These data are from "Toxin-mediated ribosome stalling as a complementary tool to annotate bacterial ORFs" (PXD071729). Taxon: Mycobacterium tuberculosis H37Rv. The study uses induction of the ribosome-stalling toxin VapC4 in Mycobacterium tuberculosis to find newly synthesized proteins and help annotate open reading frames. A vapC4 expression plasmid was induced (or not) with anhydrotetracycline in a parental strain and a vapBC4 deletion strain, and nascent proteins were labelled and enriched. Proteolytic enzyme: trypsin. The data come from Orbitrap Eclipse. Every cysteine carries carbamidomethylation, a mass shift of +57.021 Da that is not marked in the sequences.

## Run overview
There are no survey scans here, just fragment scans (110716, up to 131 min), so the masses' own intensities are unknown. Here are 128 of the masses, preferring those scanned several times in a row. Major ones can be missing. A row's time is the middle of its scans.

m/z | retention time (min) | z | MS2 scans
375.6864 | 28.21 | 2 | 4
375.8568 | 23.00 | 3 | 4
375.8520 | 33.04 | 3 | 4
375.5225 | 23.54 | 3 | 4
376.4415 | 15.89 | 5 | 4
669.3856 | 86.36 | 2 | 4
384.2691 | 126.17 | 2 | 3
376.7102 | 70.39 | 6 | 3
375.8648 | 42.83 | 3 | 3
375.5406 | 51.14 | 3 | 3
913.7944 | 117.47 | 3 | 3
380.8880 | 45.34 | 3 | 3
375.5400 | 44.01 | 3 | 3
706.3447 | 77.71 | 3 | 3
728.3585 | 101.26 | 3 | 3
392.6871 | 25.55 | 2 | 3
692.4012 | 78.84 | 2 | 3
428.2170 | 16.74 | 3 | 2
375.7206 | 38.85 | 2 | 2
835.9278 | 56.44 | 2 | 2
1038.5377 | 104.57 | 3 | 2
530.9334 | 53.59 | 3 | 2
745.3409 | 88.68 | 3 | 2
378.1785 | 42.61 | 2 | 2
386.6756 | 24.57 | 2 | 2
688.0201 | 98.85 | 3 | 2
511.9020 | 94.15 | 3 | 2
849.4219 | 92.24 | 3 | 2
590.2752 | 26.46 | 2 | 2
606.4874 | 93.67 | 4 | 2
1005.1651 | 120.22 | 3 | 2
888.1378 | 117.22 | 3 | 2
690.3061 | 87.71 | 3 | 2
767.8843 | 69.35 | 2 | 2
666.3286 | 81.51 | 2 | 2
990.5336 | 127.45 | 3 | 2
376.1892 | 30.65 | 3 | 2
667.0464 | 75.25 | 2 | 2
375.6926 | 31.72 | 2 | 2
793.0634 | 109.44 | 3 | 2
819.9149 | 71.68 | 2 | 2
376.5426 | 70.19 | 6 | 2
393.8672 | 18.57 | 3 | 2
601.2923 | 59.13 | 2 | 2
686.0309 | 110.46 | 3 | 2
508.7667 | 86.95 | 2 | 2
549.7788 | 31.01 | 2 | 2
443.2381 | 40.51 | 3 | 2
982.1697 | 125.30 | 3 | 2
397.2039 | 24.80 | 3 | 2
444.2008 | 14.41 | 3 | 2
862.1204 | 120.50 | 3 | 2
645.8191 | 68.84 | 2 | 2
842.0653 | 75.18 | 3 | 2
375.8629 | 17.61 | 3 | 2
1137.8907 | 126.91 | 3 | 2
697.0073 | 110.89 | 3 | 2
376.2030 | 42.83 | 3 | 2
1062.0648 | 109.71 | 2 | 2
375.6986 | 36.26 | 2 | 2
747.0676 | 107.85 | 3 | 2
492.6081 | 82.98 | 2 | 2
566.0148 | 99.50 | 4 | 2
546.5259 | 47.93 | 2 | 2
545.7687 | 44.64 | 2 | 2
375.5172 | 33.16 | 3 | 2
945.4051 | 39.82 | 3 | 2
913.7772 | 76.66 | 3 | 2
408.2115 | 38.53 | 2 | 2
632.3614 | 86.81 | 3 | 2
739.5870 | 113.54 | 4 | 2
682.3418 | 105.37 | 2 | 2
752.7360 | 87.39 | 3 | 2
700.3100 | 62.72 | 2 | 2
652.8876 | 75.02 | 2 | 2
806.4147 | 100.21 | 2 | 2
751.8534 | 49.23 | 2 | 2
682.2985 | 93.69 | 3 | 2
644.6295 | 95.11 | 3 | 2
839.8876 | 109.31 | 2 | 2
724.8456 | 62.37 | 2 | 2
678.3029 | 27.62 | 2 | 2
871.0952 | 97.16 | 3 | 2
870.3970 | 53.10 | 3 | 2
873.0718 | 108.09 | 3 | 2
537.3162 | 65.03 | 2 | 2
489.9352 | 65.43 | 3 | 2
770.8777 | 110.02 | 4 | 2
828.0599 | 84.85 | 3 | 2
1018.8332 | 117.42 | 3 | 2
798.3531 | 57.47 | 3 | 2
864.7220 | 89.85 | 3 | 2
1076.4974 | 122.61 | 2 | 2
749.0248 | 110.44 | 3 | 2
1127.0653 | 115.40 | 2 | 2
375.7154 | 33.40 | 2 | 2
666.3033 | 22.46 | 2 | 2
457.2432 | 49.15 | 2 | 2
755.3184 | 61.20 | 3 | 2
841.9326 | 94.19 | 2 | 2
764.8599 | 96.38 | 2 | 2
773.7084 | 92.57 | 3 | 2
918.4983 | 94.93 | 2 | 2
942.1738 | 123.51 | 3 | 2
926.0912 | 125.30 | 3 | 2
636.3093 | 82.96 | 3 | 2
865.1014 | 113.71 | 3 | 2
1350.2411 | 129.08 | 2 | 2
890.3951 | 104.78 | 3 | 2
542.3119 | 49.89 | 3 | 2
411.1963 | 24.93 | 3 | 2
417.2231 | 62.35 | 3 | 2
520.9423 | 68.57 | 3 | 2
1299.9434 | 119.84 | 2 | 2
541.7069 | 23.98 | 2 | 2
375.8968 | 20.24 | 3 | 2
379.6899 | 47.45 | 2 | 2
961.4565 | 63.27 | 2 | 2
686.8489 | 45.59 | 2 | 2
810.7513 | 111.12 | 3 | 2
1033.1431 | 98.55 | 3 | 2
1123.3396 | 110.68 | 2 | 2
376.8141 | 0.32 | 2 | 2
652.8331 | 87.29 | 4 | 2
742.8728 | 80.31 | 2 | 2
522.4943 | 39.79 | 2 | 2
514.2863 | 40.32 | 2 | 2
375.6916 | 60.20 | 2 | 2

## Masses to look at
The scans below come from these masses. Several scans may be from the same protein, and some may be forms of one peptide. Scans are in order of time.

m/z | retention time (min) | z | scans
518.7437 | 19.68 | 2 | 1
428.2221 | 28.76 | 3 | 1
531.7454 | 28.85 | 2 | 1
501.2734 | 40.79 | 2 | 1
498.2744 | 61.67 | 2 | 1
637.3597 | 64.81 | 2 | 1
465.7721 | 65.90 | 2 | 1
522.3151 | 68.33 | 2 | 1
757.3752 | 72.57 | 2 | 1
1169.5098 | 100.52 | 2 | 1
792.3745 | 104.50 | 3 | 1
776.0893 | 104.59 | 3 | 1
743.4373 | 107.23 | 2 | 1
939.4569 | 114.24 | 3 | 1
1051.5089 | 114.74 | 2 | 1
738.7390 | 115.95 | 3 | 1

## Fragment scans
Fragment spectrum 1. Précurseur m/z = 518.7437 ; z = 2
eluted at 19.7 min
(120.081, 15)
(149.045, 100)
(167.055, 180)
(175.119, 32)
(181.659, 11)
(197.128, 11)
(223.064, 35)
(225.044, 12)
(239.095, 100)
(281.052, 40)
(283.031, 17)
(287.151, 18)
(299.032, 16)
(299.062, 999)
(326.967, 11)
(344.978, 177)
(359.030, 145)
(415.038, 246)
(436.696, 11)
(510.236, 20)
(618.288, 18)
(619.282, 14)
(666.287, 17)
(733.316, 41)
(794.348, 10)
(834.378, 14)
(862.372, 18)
Candidate: FRDAENER (90%)
Source protein: Transcription termination/antitermination protein NusA (nusA, P9WIV3)
Labelled peaks: {"175.119": "y1+", "618.288": "y5+", "619.282": "b5+", "733.316": "b6+", "862.372": "b7+", "436.696": "y7-NH3++", "287.151": "b2-NH3+", "834.378": "a7+", "510.236": "p-NH3++", "120.081": "immonium F"}

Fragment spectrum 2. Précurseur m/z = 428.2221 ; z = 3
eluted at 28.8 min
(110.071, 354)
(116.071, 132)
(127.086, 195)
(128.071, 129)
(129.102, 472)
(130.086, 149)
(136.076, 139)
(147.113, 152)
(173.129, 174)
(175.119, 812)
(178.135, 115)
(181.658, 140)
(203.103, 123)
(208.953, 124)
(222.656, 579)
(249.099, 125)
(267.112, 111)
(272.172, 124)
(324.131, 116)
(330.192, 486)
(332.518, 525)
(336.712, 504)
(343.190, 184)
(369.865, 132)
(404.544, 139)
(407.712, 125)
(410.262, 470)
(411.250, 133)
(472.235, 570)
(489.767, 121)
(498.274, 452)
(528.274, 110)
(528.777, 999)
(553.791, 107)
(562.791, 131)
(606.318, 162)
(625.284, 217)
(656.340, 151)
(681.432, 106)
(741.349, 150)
Candidate: ASEHADVEIRR (99%)
Source protein: Flavin-dependent thymidylate synthase (thyX, P9WG57)
Labelled peaks: {"175.119": "y1+", "222.656": "y3++", "336.712": "y5++", "498.274": "y8++", "332.518": "y8+++", "562.791": "y9++", "404.544": "y10+++", "553.791": "y9-H2O++", "324.131": "internal HAD", "110.071": "immonium H"}

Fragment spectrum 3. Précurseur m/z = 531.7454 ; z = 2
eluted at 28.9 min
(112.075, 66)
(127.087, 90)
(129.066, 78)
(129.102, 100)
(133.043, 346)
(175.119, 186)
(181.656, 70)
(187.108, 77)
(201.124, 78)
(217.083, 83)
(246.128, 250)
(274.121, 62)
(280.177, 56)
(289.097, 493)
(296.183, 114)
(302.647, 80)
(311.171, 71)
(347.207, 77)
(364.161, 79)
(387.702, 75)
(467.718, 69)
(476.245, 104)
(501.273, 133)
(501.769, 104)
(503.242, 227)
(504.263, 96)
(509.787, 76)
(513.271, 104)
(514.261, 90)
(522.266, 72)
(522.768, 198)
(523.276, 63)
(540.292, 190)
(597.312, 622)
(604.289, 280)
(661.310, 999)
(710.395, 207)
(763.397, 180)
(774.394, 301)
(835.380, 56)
Candidate: GACIGPM(ox)GQR (99%)
Source protein: Transcription termination/antitermination protein NusA (nusA, P9WIV3)
Labelled peaks: {"175.119": "y1+", "604.289": "y5+", "302.647": "y5++", "661.310": "y6+", "774.394": "y7+", "387.702": "y7++", "467.718": "y8++", "503.242": "y9++", "129.066": "b2+", "289.097": "b3+", "540.292": "y5-CH4SO+", "597.312": "y6-CH4SO+", "710.395": "y7-CH4SO+", "246.128": "internal CI-CO", "274.121": "internal CI", "133.043": "immonium C(cam)"}

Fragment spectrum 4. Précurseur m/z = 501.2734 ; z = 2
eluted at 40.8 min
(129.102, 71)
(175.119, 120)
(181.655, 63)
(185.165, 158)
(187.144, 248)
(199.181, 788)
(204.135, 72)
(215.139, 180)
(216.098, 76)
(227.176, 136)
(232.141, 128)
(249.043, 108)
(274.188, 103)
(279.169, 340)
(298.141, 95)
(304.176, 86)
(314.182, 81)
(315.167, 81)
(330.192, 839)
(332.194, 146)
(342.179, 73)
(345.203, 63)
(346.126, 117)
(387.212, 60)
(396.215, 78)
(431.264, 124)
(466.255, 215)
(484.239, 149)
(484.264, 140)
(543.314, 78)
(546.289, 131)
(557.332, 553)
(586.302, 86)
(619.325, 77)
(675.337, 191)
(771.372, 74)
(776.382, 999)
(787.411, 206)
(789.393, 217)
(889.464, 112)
Candidate: unknown

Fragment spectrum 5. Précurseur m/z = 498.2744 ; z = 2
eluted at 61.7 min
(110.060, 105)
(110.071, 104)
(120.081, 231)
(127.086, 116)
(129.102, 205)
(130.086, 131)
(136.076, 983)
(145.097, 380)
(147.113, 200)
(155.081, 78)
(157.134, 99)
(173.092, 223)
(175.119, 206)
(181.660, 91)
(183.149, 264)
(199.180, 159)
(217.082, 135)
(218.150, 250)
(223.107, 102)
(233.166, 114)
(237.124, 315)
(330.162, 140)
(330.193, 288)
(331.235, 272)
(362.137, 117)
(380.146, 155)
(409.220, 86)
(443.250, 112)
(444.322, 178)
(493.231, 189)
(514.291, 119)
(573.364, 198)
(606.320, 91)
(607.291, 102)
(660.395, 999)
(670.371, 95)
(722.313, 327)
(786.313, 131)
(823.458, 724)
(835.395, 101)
Candidate: ATYSELLAK (99%)
Source protein: Flavin-dependent thymidylate synthase (thyX, P9WG57)
Labelled peaks: {"147.113": "y1+", "218.150": "y2+", "331.235": "y3+", "444.322": "y4+", "573.364": "y5+", "660.395": "y6+", "823.458": "y7+", "173.092": "b2+", "129.102": "y1-H2O+", "130.086": "y1-NH3+", "155.081": "b2-H2O+", "145.097": "a2+", "217.082": "internal SE", "362.137": "internal YSE-H2O", "380.146": "internal YSE", "443.250": "internal SELL", "493.231": "internal YSEL", "136.076": "immonium Y"}

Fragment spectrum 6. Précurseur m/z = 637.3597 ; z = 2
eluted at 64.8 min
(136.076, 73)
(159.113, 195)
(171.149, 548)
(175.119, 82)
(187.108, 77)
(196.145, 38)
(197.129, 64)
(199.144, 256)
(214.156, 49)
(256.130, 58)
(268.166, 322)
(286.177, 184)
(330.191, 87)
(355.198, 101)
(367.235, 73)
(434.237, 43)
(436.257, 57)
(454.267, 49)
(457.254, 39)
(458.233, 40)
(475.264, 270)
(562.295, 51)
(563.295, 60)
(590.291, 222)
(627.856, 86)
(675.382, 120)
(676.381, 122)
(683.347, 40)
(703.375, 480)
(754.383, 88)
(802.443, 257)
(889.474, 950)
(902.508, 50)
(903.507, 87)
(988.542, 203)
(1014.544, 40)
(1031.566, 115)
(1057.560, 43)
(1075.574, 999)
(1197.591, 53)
Candidate: VVSVSVIDQTAR (99%)
Source protein: Transcription termination/antitermination protein NusA (nusA, P9WIV3)
Labelled peaks: {"175.119": "y1+", "475.264": "y4+", "590.291": "y5+", "703.375": "y6+", "802.443": "y7+", "889.474": "y8+", "988.542": "y9+", "1075.574": "y10+", "199.144": "b2+", "286.177": "b3+", "457.254": "y4-H2O+", "458.233": "y4-NH3+", "1057.560": "y10-H2O+", "268.166": "b3-H2O+", "367.235": "b4-H2O+", "454.267": "b5-H2O+", "171.149": "a2+", "159.113": "internal VS-CO", "187.108": "internal VS"}

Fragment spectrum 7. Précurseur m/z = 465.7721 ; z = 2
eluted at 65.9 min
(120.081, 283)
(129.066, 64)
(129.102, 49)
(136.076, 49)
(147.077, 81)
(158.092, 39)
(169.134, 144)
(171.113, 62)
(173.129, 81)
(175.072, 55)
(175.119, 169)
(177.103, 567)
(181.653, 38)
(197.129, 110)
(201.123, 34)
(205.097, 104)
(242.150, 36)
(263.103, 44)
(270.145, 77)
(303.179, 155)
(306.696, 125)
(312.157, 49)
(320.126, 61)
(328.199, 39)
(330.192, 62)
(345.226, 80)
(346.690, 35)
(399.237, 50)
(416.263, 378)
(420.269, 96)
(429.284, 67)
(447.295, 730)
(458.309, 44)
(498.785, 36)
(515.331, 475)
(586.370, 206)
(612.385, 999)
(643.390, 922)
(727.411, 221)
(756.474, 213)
Candidate: SSLGAGLGLR (99%)
Source protein: Uncharacterized PPE family protein PPE33 (PPE33, P9WI03)
Labelled peaks: {"175.119": "y1+", "345.226": "y3+", "458.309": "y4+", "515.331": "y5+", "586.370": "y6+", "643.390": "y7+", "756.474": "y8+", "175.072": "b2+", "158.092": "y1-NH3+", "328.199": "y3-NH3+", "270.145": "b3-H2O+", "147.077": "a2+", "242.150": "internal LGA"}

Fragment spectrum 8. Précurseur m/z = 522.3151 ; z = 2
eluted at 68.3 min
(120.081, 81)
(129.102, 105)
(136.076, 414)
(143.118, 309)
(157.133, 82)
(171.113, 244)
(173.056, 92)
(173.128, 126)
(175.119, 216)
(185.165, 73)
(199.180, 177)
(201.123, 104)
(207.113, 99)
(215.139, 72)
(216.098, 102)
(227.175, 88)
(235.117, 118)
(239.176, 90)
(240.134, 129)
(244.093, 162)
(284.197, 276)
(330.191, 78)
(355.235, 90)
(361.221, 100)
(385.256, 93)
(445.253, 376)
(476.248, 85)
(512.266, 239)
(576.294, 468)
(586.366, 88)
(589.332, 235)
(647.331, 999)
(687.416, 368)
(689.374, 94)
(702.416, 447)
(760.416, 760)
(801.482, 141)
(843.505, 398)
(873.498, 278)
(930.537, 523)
Candidate: ISGVTLQGIR (99%)
Source protein: Probable integral membrane cytochrome D ubiquinol oxidase (Subunit I) CydA (Cytochrome BD-I oxidase subunit I) (cydA, L7N662)
Labelled peaks: {"175.119": "y1+", "586.366": "y5+", "687.416": "y6+", "843.505": "y8+", "930.537": "y9+", "201.123": "b2+", "240.134": "b3-H2O+", "173.128": "a2+"}
Probably co-isolated: DGAVLLDVSR, 2+, precursor 522.79. Ions: b2+ 173.056, b3+ 244.093, y3+ 361.221, y4+ 476.248, y5+ 589.332, y6+ 702.416, y7+ 801.482

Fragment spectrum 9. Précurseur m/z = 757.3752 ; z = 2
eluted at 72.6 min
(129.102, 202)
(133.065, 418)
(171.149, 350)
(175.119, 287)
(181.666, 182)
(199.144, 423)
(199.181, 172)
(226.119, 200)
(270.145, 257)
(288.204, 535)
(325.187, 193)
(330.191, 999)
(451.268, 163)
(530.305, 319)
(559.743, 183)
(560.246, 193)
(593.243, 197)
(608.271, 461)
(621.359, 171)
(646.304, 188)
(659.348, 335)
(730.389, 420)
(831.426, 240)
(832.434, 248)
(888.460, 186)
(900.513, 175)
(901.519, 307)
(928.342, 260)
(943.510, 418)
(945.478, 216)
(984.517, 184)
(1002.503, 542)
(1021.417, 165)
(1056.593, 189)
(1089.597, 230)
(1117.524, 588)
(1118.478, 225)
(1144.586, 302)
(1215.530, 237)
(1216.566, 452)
Candidate: VVVPPGMEDDADLR selected as M+1 (90%)
Source protein: Flavin-dependent thymidylate synthase (thyX, P9WG57)
Labelled peaks: {"175.119": "y1+", "288.204": "y2+", "1021.417": "y9+", "1118.478": "y10+", "559.743": "y10++", "1215.530": "y11+", "608.271": "y11++", "199.144": "b2+", "171.149": "a2+", "560.246": "y10++ 13C"}

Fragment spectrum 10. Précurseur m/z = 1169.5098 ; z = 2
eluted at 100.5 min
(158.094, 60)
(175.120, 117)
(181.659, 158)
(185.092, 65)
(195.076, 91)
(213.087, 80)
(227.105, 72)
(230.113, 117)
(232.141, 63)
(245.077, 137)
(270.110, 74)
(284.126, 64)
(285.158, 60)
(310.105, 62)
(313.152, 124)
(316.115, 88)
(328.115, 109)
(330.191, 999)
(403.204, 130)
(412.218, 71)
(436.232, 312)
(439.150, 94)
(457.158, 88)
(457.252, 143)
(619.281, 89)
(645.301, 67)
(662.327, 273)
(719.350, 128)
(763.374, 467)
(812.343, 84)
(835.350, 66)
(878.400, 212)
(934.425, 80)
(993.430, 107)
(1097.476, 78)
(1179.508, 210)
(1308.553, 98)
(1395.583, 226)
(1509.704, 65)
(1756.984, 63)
Candidate: ETDEAGNLISEWDDTPEGFGR (99%)
Source protein: Transcription termination/antitermination protein NusA (nusA, P9WIV3)
Labelled peaks: {"175.120": "y1+", "232.141": "y2+", "436.232": "y4+", "662.327": "y6+", "763.374": "y7+", "878.400": "y8+", "993.430": "y9+", "1179.508": "y10+", "1308.553": "y11+", "1395.583": "y12+", "158.094": "y1-NH3+", "645.301": "y6-NH3+", "213.087": "b2-H2O+", "328.115": "b3-H2O+", "457.158": "b4-H2O+", "812.343": "b8-H2O+", "227.105": "internal PE", "245.077": "internal DE", "284.126": "internal PEG", "285.158": "internal GNL", "316.115": "internal DEA"}
Probably co-isolated: TQTVLPFTGLNDPDGVAVDNSGNVYVTDTDNNR, 3+, precursor 1170.22. Ions: b2+ 230.113, y3+ 403.204, y5+ 619.281, y7+ 835.350, y8+ 934.425

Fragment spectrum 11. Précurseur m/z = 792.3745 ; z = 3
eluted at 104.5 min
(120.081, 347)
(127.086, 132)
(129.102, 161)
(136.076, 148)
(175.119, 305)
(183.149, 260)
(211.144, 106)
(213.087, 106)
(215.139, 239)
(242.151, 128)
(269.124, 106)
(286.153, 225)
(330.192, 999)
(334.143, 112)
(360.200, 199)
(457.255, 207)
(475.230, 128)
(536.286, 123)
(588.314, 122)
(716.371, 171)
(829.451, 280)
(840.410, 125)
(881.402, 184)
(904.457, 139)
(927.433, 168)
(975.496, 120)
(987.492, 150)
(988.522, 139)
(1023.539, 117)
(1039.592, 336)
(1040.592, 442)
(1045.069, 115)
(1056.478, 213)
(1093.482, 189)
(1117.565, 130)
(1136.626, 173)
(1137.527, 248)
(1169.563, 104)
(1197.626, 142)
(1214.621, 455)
Candidate: HDLAVETDPDLIESANFFEGR (90%)
Source protein: Uncharacterized protein Rv0525 (Rv0525, O06391)
Labelled peaks: {"175.119": "y1+", "840.410": "y7+", "927.433": "y8+", "1056.478": "y9+", "1169.563": "y10+", "536.286": "b5+", "881.402": "b8+", "1093.482": "b10+", "334.143": "internal FEG", "120.081": "immonium F"}

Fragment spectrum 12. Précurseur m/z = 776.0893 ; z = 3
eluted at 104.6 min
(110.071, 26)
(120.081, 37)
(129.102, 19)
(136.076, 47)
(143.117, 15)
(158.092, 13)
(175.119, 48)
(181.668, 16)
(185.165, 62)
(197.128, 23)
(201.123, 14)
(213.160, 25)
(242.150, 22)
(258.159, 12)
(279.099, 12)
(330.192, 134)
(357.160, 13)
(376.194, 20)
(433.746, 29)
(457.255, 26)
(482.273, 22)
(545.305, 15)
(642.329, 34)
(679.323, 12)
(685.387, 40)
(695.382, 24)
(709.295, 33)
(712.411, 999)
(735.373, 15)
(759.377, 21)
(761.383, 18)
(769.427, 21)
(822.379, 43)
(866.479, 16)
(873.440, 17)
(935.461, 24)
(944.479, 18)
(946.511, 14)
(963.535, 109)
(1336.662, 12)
Candidate: AAVVAYETAFAAVVPPPQIAANR (60%)
Source protein: Uncharacterized PPE family protein PPE33 (PPE33, P9WI03), if the peptide is right
Labelled peaks: {"175.119": "y1+", "769.427": "y7+", "866.479": "y8+", "433.746": "y8++", "963.535": "y9+", "482.273": "y9++", "242.150": "b3+", "158.092": "y1-NH3+", "946.511": "y9-NH3+", "120.081": "immonium F", "136.076": "immonium Y"}

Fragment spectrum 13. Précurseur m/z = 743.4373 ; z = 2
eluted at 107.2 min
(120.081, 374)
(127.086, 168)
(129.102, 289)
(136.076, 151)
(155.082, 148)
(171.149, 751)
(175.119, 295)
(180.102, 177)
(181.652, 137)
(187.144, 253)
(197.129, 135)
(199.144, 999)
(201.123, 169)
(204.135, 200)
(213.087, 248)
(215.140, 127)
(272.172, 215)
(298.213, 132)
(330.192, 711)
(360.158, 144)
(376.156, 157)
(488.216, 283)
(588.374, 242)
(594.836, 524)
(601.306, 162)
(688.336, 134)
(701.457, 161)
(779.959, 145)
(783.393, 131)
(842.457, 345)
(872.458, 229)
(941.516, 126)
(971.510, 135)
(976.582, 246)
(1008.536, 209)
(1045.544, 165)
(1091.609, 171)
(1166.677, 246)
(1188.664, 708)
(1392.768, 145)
Candidate: VVVPDFQLSLAIGK (99%)
Source protein: Transcription termination/antitermination protein NusA (nusA, P9WIV3)
Labelled peaks: {"204.135": "y2+", "588.374": "y6+", "701.457": "y7+", "976.582": "y9+", "1091.609": "y10+", "1188.664": "y11+", "594.836": "y11++", "199.144": "b2+", "298.213": "b3+", "129.102": "y1-H2O+", "171.149": "a2+", "197.129": "internal VP", "201.123": "internal LS", "213.087": "internal PD", "360.158": "internal PDF", "488.216": "internal PDFQ", "120.081": "immonium F"}

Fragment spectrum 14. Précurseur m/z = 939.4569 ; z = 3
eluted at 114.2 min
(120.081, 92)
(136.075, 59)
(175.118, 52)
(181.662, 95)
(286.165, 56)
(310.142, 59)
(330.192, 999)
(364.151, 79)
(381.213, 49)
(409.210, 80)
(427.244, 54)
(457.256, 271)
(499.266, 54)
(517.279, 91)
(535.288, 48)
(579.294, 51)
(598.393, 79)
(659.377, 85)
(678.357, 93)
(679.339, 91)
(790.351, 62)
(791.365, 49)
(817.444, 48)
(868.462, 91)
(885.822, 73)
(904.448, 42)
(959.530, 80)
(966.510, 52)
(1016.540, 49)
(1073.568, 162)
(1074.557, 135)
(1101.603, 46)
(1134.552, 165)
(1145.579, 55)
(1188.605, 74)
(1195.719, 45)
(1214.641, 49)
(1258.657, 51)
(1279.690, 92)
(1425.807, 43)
Candidate: TDFLAPPDVPWTTDADGGPALVEFAGR selected as M+1 (90%)
Source protein: Flavin-dependent thymidylate synthase (thyX, P9WG57)
Labelled peaks: {"175.118": "y1+", "579.294": "y5+", "678.357": "y6+", "959.530": "y9+", "1016.540": "y10+", "1073.568": "y11+", "1188.605": "y12+", "1134.552": "y22++", "364.151": "b3+", "310.142": "internal PPD", "409.210": "internal PPDV", "120.081": "immonium F"}

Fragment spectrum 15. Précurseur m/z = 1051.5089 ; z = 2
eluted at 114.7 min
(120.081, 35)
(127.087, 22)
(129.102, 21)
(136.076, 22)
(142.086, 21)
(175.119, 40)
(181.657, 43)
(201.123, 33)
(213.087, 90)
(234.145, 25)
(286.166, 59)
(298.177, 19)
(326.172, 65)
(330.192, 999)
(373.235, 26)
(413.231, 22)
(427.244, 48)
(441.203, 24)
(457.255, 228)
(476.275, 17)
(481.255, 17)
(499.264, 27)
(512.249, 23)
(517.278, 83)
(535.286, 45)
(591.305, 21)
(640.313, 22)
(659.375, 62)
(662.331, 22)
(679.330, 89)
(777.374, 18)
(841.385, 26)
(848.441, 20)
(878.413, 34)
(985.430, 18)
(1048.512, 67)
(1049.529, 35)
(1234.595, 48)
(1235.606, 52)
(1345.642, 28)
Candidate: DIPDIWQWGITDADLESK (98%)
Source protein: Methyltransferase (Rv3528c, I6YGE4)
Labelled peaks: {"234.145": "y2+", "476.275": "y4+", "591.305": "y5+", "662.331": "y6+", "777.374": "y7+", "878.413": "y8+", "1048.512": "y10+", "1234.595": "y11+", "326.172": "b3+", "441.203": "b4+", "129.102": "y1-H2O+", "1345.642": "y12-NH3+", "201.123": "a2+", "298.177": "a3+", "1235.606": "y11+ 13C"}

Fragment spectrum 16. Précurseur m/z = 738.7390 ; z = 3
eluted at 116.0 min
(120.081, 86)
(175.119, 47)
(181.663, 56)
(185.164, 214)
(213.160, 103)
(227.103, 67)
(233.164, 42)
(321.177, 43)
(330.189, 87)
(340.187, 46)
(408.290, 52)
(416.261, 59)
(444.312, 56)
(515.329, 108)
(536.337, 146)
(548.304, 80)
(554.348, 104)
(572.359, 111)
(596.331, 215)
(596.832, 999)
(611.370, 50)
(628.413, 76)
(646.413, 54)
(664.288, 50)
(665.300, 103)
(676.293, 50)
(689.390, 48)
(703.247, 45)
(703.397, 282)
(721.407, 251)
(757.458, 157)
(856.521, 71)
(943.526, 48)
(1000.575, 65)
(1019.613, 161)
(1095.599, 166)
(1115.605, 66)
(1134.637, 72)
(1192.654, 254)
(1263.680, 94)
Candidate: LFSLEVPEIADGSVEIVAVAR (90%)
Source protein: Transcription termination/antitermination protein NusA (nusA, P9WIV3)
Labelled peaks: {"175.119": "y1+", "416.261": "y4+", "515.329": "y5+", "628.413": "y6+", "757.458": "y7+", "856.521": "y8+", "1000.575": "y10+", "1115.605": "y11+", "689.390": "b6+", "233.164": "a2+", "120.081": "immonium F"}

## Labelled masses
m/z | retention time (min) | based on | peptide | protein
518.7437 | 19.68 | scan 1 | FRDAENER | nusA
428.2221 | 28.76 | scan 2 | ASEHADVEIRR | thyX
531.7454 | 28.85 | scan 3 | GACIGPM(ox)GQR | nusA
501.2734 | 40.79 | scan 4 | unlabelled | -
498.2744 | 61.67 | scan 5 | ATYSELLAK | thyX
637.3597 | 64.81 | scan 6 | VVSVSVIDQTAR | nusA
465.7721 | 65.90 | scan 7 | SSLGAGLGLR | PPE33
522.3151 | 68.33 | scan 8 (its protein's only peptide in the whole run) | ISGVTLQGIR | cydA (rests on one peptide)
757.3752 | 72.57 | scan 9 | VVVPPGMEDDADLR selected as M+1 | thyX
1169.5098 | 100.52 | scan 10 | ETDEAGNLISEWDDTPEGFGR | nusA
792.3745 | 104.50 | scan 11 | HDLAVETDPDLIESANFFEGR | Rv0525
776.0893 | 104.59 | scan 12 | AAVVAYETAFAAVVPPPQIAANR (uncertain) | PPE33, if the peptide is right
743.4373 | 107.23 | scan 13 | VVVPDFQLSLAIGK | nusA
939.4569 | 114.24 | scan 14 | TDFLAPPDVPWTTDADGGPALVEFAGR selected as M+1 | thyX
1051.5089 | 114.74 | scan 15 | DIPDIWQWGITDADLESK | Methyltransferase (I6YGE4)
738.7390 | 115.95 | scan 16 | LFSLEVPEIADGSVEIVAVAR | nusA

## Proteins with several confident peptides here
- Scans 1, 3, 6, 10, 13 and 16: 6 peptides of Transcription termination/antitermination protein NusA (nusA, P9WIV3). These scans cover residues 61-81, 95-102, 192-212, 233-242, 277-288 and 292-305 of its 347 residues.
- Scans 2, 5, 9 and 14: 4 peptides of Flavin-dependent thymidylate synthase (thyX, P9WG57). These scans cover residues 15-41, 116-129, 141-149 and 200-210 of its 250 residues.